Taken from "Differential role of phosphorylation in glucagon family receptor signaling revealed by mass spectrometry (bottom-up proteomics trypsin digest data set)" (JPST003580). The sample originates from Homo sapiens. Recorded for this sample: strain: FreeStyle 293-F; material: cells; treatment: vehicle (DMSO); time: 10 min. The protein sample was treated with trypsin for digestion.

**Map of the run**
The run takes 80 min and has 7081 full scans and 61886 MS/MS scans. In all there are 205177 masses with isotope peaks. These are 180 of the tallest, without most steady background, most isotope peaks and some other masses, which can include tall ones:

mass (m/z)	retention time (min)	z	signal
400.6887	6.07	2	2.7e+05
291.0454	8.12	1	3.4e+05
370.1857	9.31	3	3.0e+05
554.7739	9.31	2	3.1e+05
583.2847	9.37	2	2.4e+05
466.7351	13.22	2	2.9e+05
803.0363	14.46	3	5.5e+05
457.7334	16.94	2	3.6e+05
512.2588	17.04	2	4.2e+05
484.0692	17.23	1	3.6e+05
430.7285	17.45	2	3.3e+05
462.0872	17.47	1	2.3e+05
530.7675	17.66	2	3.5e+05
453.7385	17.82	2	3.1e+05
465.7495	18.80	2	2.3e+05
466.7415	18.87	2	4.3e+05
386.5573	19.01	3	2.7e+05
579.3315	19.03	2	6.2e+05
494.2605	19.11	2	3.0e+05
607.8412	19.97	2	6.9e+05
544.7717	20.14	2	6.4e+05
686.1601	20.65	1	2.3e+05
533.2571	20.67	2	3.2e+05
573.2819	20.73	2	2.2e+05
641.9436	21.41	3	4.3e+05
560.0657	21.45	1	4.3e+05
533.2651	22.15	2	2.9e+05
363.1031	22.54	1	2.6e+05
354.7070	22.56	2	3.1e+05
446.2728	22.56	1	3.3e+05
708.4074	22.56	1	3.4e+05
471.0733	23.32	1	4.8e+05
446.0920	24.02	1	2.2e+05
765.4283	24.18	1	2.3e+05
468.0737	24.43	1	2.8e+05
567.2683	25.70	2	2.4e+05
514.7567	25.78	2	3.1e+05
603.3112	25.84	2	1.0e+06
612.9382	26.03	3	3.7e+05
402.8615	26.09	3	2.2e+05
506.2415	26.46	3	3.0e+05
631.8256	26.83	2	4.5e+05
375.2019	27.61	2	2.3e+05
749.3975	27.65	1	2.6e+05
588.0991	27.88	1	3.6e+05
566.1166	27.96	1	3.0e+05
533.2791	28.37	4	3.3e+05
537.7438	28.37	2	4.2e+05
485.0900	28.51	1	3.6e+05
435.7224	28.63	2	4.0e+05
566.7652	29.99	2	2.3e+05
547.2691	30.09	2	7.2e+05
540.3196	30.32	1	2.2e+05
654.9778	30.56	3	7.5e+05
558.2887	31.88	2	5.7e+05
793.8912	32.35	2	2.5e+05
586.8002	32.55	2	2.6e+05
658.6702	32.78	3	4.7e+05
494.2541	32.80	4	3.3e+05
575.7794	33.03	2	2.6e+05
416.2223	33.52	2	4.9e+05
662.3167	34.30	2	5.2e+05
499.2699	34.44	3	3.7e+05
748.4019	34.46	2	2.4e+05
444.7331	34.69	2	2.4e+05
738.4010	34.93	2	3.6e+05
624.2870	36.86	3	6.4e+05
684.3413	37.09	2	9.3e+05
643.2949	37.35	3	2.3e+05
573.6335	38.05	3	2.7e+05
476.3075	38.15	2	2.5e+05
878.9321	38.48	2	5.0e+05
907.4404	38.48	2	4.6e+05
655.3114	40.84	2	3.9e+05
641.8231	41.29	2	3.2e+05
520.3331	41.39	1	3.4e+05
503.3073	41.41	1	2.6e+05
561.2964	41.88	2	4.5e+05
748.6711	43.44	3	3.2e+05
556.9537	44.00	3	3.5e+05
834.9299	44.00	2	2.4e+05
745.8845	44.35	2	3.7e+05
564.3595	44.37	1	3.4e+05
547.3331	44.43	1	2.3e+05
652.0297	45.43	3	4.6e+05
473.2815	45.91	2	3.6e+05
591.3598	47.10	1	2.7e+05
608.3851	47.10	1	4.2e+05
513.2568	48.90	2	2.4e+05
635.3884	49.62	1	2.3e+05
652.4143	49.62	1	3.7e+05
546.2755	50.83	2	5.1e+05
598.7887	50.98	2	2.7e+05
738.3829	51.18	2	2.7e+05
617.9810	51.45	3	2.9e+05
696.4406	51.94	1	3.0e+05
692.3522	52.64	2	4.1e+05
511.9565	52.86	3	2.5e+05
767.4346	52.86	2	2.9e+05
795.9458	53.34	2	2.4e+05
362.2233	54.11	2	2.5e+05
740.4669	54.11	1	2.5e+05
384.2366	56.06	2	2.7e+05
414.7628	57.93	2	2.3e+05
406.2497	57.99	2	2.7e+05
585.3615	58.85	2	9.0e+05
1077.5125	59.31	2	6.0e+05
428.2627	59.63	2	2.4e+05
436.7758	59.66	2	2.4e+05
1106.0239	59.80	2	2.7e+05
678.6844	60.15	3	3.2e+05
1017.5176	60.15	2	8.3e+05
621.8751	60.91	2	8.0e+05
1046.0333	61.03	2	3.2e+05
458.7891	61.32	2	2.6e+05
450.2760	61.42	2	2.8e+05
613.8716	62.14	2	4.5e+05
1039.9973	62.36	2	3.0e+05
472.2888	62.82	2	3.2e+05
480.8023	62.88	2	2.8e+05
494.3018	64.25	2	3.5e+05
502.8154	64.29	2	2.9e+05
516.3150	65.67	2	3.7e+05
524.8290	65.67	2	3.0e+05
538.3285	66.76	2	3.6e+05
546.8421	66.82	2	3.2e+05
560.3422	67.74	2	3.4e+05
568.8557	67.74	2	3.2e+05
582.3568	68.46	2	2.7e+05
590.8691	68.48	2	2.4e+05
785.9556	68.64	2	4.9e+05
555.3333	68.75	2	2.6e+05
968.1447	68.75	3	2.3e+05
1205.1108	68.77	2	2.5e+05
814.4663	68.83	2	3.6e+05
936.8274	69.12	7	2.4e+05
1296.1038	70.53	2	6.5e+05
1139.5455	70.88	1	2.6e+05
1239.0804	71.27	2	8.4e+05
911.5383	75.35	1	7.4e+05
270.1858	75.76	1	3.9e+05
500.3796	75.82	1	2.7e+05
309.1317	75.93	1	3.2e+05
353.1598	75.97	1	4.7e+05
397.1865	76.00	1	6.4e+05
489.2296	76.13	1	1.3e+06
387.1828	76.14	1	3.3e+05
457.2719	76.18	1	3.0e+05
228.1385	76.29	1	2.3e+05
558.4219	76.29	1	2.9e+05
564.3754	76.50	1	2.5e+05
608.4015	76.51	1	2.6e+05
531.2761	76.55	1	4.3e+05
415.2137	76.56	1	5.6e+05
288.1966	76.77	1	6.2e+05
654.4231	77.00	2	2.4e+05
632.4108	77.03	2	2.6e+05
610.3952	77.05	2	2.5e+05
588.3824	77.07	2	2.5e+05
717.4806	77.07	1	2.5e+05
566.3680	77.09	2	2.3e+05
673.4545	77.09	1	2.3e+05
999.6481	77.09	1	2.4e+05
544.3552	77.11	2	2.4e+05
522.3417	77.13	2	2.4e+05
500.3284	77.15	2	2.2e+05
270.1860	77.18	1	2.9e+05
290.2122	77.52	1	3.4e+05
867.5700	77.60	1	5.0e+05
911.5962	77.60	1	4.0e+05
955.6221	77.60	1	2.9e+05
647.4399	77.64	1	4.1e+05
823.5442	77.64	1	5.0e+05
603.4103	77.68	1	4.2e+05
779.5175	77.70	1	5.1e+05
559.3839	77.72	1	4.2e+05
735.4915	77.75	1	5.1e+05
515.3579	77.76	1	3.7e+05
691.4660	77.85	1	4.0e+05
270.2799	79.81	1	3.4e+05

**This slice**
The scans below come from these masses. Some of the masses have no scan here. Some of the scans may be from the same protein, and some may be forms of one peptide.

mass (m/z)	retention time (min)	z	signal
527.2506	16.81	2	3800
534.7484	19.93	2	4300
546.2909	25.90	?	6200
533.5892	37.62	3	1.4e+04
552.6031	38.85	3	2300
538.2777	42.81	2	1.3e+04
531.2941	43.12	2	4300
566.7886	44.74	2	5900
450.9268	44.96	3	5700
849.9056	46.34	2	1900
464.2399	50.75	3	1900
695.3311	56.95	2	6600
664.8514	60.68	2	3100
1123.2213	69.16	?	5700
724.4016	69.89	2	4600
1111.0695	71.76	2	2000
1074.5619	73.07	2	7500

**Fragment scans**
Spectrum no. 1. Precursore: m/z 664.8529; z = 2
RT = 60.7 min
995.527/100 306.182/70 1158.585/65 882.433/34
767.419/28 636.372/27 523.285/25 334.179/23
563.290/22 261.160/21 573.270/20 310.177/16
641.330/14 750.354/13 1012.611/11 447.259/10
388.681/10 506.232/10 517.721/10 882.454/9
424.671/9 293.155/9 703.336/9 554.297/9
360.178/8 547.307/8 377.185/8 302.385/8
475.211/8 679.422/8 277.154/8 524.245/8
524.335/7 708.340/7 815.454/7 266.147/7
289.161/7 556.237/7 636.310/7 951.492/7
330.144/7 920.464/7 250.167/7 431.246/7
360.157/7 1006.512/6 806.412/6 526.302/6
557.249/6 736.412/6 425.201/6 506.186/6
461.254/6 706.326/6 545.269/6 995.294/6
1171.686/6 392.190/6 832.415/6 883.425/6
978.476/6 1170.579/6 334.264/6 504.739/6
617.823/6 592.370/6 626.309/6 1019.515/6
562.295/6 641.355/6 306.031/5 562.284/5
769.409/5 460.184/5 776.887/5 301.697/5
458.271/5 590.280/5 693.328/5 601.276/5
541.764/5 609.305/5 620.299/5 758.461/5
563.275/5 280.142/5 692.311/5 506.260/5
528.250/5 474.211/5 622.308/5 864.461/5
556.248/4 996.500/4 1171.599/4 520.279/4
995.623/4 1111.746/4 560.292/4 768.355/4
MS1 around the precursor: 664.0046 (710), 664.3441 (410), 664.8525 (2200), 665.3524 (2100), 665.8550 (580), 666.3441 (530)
Top hit: [+57.0215]-IYLDMLNVYK
P(correct): 0.85
Fragment assignments: {"310.177": "y2", "523.285": "y4", "636.372": "y5", "767.419": "y6", "882.433": "y7", "995.527": "y8", "1158.585": "y9", "334.179": "b2", "447.259": "b3", "562.284": "b4", "693.328": "b5", "806.412": "b6", "920.464": "b7", "1019.515": "b8", "506.260": "y4-17", "306.182": "a2", "277.154": "int. YL", "360.157": "int. LDM", "377.185": "int. NVY"}

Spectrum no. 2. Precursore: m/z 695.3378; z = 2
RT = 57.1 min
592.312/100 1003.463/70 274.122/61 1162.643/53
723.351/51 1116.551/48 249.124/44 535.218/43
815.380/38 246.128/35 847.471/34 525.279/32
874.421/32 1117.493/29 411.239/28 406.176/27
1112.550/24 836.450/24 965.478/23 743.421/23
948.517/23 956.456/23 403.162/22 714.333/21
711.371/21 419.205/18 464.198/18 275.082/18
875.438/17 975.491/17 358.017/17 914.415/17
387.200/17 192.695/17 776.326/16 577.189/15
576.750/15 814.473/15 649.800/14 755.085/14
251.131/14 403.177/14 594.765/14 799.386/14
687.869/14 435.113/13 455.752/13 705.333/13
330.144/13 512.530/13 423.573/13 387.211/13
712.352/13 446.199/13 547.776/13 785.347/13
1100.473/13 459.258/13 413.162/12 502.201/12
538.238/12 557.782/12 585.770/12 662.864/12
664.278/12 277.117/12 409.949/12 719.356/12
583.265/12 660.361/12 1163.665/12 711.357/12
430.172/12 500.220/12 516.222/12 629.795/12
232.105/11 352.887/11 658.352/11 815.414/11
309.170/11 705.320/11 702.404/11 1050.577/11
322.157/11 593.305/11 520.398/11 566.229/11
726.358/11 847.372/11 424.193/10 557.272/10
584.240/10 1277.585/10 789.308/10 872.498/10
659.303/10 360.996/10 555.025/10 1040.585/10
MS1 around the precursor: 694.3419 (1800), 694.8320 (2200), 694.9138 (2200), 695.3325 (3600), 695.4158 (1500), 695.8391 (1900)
Top hit: IC[+57.0215]LEYWNHLAA
P(correct): 0.99
Fragment assignments: {"411.239": "y4", "525.279": "y5", "711.357": "y6", "874.421": "y7", "1003.463": "y8", "1116.551": "y9", "274.122": "b2", "387.211": "b3", "629.795": "y10-18^2+", "246.128": "a2"}

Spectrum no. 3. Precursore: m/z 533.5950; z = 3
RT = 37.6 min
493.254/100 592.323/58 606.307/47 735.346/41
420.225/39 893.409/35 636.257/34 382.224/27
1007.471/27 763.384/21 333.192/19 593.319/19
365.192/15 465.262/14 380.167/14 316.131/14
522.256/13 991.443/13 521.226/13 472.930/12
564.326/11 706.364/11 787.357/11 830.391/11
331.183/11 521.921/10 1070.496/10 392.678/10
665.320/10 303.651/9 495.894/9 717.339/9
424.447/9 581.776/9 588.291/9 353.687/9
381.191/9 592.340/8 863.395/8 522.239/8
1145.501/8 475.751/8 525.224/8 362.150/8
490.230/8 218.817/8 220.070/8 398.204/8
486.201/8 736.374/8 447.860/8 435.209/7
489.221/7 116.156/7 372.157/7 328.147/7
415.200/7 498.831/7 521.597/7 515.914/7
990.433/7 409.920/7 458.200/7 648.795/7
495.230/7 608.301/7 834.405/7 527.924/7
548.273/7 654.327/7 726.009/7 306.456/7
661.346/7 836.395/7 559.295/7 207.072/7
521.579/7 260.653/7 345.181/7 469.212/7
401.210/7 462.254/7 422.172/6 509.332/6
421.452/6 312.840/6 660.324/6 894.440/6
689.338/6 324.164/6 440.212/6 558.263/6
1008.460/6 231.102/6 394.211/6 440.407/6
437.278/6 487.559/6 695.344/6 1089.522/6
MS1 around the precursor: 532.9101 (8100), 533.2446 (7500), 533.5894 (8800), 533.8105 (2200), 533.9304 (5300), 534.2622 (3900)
Top hit: LHNQVNGTEWSWK
P(correct): 0.99
Fragment assignments: {"333.192": "y2", "420.225": "y3", "606.307": "y4", "303.651": "y4^2+", "735.346": "y5", "836.395": "y6", "893.409": "y7", "1007.471": "y8", "365.192": "b3", "493.254": "b4", "592.323": "b5", "706.364": "b6", "353.687": "b6^2+", "763.384": "b7", "588.291": "y4-18", "717.339": "y5-18", "990.433": "y8-17", "495.230": "y8-18^2+", "1089.522": "y9-17", "689.338": "b6-17", "581.776": "b10-17^2+", "564.326": "a5", "527.924": "parent-17^3+", "316.131": "int. EW", "380.167": "int. HNQ"}

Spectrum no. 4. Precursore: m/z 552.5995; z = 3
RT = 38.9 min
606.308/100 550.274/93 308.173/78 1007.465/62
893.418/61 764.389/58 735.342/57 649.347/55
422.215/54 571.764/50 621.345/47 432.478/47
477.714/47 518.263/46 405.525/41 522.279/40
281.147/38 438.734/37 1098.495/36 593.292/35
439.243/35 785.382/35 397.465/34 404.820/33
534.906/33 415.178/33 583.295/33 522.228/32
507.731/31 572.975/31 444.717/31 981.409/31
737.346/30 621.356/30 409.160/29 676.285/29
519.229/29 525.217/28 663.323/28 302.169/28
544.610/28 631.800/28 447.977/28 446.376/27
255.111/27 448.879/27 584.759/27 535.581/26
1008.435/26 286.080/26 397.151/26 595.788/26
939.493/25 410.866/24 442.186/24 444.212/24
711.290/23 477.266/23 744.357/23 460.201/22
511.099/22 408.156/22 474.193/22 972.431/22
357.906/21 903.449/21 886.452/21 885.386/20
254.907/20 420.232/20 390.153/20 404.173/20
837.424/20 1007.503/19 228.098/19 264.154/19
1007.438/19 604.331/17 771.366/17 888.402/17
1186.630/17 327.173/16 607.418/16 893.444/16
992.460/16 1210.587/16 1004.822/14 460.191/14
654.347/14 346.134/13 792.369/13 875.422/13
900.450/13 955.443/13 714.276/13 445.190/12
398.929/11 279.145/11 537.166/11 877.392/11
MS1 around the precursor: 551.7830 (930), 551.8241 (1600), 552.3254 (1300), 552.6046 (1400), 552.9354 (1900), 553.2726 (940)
Compared with scan 3, the neutral mass is about 57.01 Da heavier. The peaks in common include scan 3's y3, y4, y5, y7 and y8. Shifted by that mass: that scan's b3 to 422.215, b4 to 550.274, b5 to 649.347.
Top hit: [+57.0215]-LHNQVNGTEWSWK
P(correct): 0.60
Close rivals: LH[+57.0215]NQVNGTEWSWK [0.15]
Fragment assignments under the best match: {"420.232": "y3", "606.308": "y4", "735.342": "y5", "893.418": "y7", "1007.465": "y8", "308.173": "b2", "422.215": "b3", "550.274": "b4", "649.347": "b5", "875.422": "y7-18", "903.449": "b8-18", "522.279": "a4", "442.186": "int. WSW-18", "460.201": "int. WSW"}

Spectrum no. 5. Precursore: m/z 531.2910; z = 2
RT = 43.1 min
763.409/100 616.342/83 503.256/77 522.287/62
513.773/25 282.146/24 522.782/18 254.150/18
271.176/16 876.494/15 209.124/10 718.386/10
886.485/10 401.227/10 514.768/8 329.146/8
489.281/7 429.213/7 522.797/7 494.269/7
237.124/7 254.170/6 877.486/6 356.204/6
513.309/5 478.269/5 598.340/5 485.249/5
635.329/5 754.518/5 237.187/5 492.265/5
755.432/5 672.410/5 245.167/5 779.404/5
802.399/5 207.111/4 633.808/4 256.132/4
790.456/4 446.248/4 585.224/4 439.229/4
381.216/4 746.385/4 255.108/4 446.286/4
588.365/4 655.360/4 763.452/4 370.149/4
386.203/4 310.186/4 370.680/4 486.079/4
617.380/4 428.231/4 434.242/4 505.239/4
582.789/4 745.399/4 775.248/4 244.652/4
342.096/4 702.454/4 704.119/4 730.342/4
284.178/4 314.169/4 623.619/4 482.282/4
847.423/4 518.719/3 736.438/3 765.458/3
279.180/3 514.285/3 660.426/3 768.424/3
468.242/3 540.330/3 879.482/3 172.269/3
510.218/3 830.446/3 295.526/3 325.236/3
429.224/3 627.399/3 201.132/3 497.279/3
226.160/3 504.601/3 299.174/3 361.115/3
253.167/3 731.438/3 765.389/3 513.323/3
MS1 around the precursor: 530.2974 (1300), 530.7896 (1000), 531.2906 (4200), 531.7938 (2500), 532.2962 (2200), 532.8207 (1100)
Top hit: [+57.0215]-QLFLGGVDR
P(correct): 0.90
Fragment assignments: {"503.256": "y5", "763.409": "y7", "876.494": "y8", "299.174": "b2", "446.248": "b3", "616.342": "b5", "485.249": "y5-18", "745.399": "y7-18", "746.385": "y7-17", "282.146": "b2-17", "428.231": "b3-18", "429.213": "b3-17", "598.340": "b5-18", "655.360": "b6-18", "271.176": "a2", "522.287": "parent-18^2+", "522.782": "parent-17^2+", "329.146": "int. GGVD"}

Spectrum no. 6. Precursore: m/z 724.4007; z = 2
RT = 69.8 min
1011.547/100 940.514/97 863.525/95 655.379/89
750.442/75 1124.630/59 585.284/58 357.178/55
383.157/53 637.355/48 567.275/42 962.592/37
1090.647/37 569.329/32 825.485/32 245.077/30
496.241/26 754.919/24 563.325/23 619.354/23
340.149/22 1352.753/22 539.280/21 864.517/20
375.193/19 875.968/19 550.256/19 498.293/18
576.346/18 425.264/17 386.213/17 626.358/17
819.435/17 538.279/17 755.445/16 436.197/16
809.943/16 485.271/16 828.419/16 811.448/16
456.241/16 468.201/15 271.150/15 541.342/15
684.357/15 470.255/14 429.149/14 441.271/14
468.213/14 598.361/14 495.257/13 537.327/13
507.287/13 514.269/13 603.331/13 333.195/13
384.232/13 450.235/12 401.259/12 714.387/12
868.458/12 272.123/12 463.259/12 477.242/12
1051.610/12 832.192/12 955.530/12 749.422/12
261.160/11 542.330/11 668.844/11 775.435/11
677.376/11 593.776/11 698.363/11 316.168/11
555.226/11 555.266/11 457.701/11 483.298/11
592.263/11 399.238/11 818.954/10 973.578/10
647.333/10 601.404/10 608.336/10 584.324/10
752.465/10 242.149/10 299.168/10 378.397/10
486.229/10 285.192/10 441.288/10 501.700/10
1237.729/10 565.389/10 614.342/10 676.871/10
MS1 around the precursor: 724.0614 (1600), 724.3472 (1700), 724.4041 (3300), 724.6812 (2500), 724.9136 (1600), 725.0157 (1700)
Top hit: EDLQVLIVDYLK
P(correct): 0.90
Fragment assignments: {"538.279": "y4", "637.355": "y5", "750.442": "y6", "863.525": "y7", "962.592": "y8", "1090.647": "y9", "245.077": "b2", "486.229": "b4", "585.284": "b5", "698.363": "b6", "811.448": "b7", "619.354": "y5-18", "340.149": "b3-18", "468.213": "b4-18", "567.275": "b5-18", "357.178": "int. DLQ", "441.271": "int. LIVD"}

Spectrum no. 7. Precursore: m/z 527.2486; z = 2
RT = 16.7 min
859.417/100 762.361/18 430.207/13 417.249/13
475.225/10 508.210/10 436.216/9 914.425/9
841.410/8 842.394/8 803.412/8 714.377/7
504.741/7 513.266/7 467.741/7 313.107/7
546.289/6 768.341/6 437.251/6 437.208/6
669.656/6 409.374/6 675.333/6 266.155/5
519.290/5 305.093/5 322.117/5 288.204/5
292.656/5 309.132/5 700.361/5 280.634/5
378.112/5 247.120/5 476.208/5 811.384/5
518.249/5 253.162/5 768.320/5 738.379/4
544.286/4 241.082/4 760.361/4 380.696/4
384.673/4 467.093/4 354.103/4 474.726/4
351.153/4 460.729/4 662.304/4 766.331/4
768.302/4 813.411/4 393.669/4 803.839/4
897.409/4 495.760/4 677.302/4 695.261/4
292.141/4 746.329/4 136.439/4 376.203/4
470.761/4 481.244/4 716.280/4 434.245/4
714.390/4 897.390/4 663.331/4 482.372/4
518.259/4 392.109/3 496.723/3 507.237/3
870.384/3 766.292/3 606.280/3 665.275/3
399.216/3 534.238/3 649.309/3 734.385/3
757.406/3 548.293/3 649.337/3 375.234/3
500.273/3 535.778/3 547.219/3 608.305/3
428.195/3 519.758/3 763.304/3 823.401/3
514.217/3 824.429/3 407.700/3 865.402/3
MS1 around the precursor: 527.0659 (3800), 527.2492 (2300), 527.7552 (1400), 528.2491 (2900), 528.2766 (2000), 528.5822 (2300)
Top hit: [+57.0215]-HPSEEELR
P(correct): 0.80
Close rivals: H[+57.0215]PSEEELR [0.10]
Fragment assignments under the best match: {"288.204": "y2", "417.249": "y3", "546.289": "y4", "675.333": "y5", "762.361": "y6", "859.417": "y7", "430.207": "y7^2+", "292.141": "b2", "508.210": "b4", "766.292": "b6", "841.410": "y7-18", "842.394": "y7-17", "518.249": "parent-18^2+"}

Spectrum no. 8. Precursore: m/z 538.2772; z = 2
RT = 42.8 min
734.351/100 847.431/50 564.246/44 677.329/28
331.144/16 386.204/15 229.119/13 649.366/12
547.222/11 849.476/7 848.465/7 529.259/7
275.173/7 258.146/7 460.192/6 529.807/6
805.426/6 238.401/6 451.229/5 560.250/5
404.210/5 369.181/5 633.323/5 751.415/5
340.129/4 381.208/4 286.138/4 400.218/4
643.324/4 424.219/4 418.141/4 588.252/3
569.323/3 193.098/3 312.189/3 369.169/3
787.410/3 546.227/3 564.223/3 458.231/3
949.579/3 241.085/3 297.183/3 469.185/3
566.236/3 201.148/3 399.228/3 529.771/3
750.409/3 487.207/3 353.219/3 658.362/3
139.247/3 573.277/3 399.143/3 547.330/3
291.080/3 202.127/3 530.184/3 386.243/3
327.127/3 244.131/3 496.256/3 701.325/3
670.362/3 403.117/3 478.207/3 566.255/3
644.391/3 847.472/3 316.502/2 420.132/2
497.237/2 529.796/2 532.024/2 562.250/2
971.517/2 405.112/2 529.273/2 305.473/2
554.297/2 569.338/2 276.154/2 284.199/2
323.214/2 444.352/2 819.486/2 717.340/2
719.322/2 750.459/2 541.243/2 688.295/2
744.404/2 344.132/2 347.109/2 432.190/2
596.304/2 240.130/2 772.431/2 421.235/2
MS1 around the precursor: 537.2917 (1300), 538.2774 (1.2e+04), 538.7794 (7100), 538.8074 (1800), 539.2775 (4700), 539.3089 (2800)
Top hit: DLLGLC[+57.0215]EQK
P(correct): 0.99
Fragment assignments: {"275.173": "y2", "404.210": "y3", "564.246": "y4", "677.329": "y5", "734.351": "y6", "847.431": "y7", "424.219": "y7^2+", "229.119": "b2", "399.228": "b4", "258.146": "y2-17", "386.204": "y3-18", "546.227": "y4-18", "547.222": "y4-17", "381.208": "b4-18", "529.273": "parent-18^2+", "529.771": "parent-17^2+", "284.199": "int. LLG", "331.144": "int. GLC[+57.0215]", "418.141": "int. C[+57.0215]EQ"}

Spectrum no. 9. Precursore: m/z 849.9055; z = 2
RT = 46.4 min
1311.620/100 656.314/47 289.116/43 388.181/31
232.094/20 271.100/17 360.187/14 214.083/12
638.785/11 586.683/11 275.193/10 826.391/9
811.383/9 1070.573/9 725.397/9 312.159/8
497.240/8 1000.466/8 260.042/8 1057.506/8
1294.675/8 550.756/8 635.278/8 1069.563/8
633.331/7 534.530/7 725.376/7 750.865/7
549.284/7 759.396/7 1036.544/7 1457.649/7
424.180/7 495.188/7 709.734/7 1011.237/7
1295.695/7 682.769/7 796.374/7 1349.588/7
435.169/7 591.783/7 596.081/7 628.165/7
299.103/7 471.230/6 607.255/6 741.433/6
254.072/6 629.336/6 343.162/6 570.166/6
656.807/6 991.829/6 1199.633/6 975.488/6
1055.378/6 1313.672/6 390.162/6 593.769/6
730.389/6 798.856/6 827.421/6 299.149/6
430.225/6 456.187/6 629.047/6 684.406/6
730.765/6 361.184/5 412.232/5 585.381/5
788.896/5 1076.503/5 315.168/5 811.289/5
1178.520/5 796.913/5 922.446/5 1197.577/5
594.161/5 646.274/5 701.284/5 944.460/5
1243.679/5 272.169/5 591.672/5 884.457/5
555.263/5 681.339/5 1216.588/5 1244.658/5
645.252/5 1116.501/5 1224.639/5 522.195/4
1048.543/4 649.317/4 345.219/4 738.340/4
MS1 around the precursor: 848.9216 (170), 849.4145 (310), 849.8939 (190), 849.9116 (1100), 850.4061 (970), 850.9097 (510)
Top hit: [+57.0215]-SSGVPVDGFYTEEVR
P(correct): 0.40
Fragment assignments: {"633.331": "y5", "796.374": "y6", "1000.466": "y8", "1311.620": "y11", "656.314": "y11^2+", "232.094": "b2", "289.116": "b3", "388.181": "b4", "214.083": "b2-18", "271.100": "b3-18", "738.340": "b8-18", "360.187": "a4"}

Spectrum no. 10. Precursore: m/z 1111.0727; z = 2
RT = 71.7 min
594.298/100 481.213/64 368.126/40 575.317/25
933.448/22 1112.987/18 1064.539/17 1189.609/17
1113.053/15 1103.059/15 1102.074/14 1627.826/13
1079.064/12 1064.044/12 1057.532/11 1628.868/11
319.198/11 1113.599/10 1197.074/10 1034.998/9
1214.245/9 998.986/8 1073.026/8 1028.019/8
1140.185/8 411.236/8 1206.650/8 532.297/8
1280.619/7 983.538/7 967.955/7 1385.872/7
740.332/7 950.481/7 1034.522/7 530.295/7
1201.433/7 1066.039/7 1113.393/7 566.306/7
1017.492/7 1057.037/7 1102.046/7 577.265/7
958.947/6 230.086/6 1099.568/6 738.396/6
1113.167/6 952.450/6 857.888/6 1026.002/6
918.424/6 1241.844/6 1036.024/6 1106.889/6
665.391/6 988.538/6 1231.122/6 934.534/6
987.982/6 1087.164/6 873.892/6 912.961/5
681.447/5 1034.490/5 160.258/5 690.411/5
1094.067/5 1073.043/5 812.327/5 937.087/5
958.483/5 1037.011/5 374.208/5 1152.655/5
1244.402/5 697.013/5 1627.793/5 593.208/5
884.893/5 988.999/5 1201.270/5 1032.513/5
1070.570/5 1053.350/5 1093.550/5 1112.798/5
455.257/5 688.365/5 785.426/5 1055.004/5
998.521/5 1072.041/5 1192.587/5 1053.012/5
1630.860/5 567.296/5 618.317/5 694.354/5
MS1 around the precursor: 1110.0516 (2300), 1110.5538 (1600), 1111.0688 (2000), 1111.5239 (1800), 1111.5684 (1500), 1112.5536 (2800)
Top hit: [+57.0215]-YM[+15.9949]LLPNQVWDSIIQQATK
P(correct): 0.40
Fragment assignments: {"319.198": "y3", "575.317": "y5", "1189.609": "y10", "1627.826": "y14", "368.126": "b2", "481.213": "b3", "594.298": "b4", "933.448": "b7", "1032.513": "b8", "530.295": "b4-64", "1079.064": "parent-64^2+", "1102.074": "parent-18^2+", "374.208": "int. M[+15.9949]LL", "740.332": "int. PNQVWD"}

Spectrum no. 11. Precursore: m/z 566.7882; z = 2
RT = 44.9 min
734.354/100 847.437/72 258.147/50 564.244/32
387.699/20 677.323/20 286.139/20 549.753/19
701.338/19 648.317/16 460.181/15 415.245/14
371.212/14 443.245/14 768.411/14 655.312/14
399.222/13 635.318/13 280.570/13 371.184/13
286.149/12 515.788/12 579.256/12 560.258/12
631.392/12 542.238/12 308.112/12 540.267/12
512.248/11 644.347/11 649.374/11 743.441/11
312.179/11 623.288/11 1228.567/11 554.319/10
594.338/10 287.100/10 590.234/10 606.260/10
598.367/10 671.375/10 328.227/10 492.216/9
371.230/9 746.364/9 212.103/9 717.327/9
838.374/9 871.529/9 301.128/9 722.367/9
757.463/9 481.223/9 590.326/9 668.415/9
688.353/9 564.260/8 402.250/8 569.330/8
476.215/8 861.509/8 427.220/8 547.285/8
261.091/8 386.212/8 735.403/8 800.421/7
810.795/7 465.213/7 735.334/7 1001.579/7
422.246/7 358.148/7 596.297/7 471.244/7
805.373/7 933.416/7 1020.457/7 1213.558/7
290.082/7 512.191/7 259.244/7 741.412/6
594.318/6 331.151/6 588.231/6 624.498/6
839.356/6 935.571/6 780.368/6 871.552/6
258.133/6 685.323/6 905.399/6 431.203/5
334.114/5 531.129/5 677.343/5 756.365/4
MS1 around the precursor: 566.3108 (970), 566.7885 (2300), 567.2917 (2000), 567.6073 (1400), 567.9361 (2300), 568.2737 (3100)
Top hit: [+57.0215]-DLLGLC[+57.0215]EQK
P(correct): 0.45
Fragment assignments: {"564.244": "y4", "677.323": "y5", "734.354": "y6", "847.437": "y7", "286.139": "b2", "399.222": "b3", "569.330": "b5", "717.327": "y6-17", "258.147": "a2", "371.230": "a3"}

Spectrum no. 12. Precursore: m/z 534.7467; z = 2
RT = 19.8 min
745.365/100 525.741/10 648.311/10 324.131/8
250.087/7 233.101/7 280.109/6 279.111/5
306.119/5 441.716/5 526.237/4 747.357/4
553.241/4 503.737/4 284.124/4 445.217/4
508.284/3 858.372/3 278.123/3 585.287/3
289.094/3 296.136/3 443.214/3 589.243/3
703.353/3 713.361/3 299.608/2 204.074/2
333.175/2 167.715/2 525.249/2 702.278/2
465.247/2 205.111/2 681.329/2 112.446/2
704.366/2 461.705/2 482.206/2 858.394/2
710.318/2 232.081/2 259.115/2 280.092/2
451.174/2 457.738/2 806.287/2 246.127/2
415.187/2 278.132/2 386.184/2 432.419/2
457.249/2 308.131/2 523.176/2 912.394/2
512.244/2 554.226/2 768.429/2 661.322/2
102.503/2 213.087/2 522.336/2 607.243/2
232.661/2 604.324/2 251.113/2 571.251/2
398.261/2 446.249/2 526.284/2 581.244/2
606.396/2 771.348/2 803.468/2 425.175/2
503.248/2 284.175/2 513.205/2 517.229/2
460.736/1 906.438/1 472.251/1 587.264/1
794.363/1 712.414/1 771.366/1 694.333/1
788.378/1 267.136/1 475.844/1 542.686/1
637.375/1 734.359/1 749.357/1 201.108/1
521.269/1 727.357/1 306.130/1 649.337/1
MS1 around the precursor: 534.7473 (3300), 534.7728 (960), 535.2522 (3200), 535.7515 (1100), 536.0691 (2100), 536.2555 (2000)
Top hit: [+57.0215]-EHPDAWTR
P(correct): 0.70
Close rivals: E[+57.0215]HPDAWTR [0.15]
Fragment assignments under the best match: {"648.311": "y5", "745.365": "y6", "441.716": "y7^2+", "324.131": "b2", "607.243": "b5", "445.217": "y3-17", "727.357": "y6-18", "306.119": "b2-18", "589.243": "b5-18", "296.136": "a2", "525.741": "parent-18^2+", "526.237": "parent-17^2+", "213.087": "int. PD", "284.124": "int. PDA", "571.251": "int. PDAWT"}

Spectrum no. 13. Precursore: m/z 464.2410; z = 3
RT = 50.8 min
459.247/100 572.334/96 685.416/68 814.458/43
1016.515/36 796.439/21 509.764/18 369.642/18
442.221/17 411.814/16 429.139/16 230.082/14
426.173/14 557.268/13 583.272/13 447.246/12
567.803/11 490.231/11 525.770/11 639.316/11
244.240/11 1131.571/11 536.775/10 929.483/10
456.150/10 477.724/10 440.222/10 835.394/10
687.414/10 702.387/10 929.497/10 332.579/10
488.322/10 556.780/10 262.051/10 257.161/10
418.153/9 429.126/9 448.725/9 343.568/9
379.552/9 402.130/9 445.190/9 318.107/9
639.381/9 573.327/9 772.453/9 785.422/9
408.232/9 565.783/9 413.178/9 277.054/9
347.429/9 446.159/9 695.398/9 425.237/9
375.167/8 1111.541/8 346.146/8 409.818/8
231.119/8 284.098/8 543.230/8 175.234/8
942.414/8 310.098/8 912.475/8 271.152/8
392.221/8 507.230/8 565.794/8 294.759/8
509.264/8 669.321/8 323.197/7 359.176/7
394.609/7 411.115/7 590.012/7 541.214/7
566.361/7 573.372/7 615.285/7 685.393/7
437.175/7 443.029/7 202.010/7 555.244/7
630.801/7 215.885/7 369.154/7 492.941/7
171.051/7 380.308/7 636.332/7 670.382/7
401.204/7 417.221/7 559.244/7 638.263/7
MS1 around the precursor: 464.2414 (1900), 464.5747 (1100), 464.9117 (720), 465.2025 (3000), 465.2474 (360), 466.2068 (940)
Top hit: IFNSDELIHFR
P(correct): 0.99
Fragment assignments: {"459.247": "y3", "572.334": "y4", "685.416": "y5", "814.458": "y6", "929.483": "y7", "1016.515": "y8", "565.783": "y9^2+", "639.316": "y10^2+", "442.221": "y3-17", "796.439": "y6-18", "556.780": "y9-18^2+", "557.268": "y9-17^2+", "630.801": "y10-17^2+", "445.190": "int. SDEL"}

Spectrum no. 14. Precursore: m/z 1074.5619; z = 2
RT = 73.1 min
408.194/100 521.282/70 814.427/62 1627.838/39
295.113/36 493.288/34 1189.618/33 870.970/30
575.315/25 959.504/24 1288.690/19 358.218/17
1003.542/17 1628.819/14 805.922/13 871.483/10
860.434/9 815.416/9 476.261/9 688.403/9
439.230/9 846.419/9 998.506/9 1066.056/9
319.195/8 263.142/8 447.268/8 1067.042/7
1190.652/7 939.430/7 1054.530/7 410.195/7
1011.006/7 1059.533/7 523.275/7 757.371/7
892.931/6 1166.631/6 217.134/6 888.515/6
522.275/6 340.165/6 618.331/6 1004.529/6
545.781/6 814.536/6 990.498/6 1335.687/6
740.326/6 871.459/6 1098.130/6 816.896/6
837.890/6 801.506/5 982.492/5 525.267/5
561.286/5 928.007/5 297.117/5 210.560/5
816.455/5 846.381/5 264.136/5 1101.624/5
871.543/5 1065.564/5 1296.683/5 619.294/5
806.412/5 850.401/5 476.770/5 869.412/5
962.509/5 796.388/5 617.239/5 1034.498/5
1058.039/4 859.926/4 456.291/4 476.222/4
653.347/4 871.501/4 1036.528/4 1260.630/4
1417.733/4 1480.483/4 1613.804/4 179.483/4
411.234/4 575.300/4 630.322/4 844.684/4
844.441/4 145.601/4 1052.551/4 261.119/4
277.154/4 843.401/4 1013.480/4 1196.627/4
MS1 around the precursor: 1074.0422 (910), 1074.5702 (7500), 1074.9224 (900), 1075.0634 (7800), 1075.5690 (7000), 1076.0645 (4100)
Top hit: YMLLPNQVWDSIIQQATK
P(correct): 0.99
Fragment assignments: {"319.195": "y3", "575.315": "y5", "688.403": "y6", "888.515": "y8", "1003.542": "y9", "1189.618": "y10", "1288.690": "y11", "1627.838": "y14", "814.427": "y14^2+", "870.970": "y15^2+", "295.113": "b2", "408.194": "b3", "521.282": "b4", "618.331": "b5", "860.434": "b7", "959.504": "b8", "871.483": "y8-17", "805.922": "y14-17^2+", "843.401": "b7-17", "493.288": "a4", "1065.564": "parent-18^2+", "1066.056": "parent-17^2+", "340.165": "int. PNQ", "358.218": "int. MLL", "439.230": "int. PNQV"}

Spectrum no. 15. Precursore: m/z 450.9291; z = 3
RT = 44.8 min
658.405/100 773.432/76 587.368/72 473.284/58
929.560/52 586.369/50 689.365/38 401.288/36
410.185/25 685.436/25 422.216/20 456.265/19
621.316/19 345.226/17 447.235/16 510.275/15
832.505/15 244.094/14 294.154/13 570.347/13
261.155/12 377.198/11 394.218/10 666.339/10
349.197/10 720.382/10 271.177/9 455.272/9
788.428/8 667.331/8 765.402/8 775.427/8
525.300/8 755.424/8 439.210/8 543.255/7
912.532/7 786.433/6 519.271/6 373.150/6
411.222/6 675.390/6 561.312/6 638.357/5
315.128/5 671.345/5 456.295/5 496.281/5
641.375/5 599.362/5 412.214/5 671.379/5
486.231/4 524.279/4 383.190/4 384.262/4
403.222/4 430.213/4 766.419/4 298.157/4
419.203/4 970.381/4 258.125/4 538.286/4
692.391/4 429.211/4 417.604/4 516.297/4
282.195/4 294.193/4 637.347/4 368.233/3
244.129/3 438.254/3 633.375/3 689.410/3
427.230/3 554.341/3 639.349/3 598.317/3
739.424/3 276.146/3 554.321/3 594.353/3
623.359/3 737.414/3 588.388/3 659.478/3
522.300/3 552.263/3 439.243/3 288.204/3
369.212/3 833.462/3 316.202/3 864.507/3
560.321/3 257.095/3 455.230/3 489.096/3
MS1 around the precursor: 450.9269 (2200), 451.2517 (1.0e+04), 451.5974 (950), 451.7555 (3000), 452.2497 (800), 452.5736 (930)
Top hit: [+57.0215]-AVGHPFVIQLGR
P(correct): 0.55
Close rivals: AVGH[+57.0215]PFVIQLGR [0.15]
Fragment assignments under the best match: {"345.226": "y3", "473.284": "y4", "586.369": "y5", "685.436": "y6", "832.505": "y7", "929.560": "y8", "422.216": "b4", "519.271": "b5", "666.339": "b6", "765.402": "b7", "560.321": "b10^2+", "455.272": "y4-18", "912.532": "y8-17", "525.300": "y9-17^2+", "394.218": "a4", "737.414": "a7", "294.154": "int. VGH", "439.210": "int. GHPF"}

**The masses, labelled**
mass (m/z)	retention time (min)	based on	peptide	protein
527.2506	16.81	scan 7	[+57.0215]-HPSEEELR (site uncertain)	TMEM161A
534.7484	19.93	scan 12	[+57.0215]-EHPDAWTR (site uncertain)	XPO1
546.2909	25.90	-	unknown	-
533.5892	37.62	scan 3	LHNQVNGTEWSWK	XPO1
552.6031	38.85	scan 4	[+57.0215]-LHNQVNGTEWSWK (uncertain)	XPO1, if the peptide is right
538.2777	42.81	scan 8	DLLGLC[+57.0215]EQK	XPO1
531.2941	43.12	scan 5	[+57.0215]-QLFLGGVDR	SLC25A4
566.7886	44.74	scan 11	[+57.0215]-DLLGLC[+57.0215]EQK (only a guess)	XPO1, if the peptide is right
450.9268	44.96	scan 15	[+57.0215]-AVGHPFVIQLGR (uncertain)	XPO1, if the peptide is right
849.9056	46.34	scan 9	[+57.0215]-SSGVPVDGFYTEEVR (only a guess)	NTPCR, if the peptide is right
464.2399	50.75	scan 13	IFNSDELIHFR	MDN1
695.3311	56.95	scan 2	IC[+57.0215]LEYWNHLAA	XPO1
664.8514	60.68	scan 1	[+57.0215]-IYLDMLNVYK	XPO1
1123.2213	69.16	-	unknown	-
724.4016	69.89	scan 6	EDLQVLIVDYLK	MDN1
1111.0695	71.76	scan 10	[+57.0215]-YM[+15.9949]LLPNQVWDSIIQQATK (only a guess)	XPO1, if the peptide is right
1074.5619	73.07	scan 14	YMLLPNQVWDSIIQQATK	XPO1

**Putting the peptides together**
- Scans 1, 2, 3, 8, 12 and 14: 6 peptides of Exportin-1 (XPO1, O14980). These scans cover residues 55-62, 368-378, 480-492, 523-531, 657-674 and 713-722 of its 1071 residues. Scans 4, 10, 11 and 15 may belong here too.
- Scans 6 and 13: 2 peptides of Midasin (MDN1, Q9NU22). These scans cover residues 209-219 and 914-925 of its 5596 residues.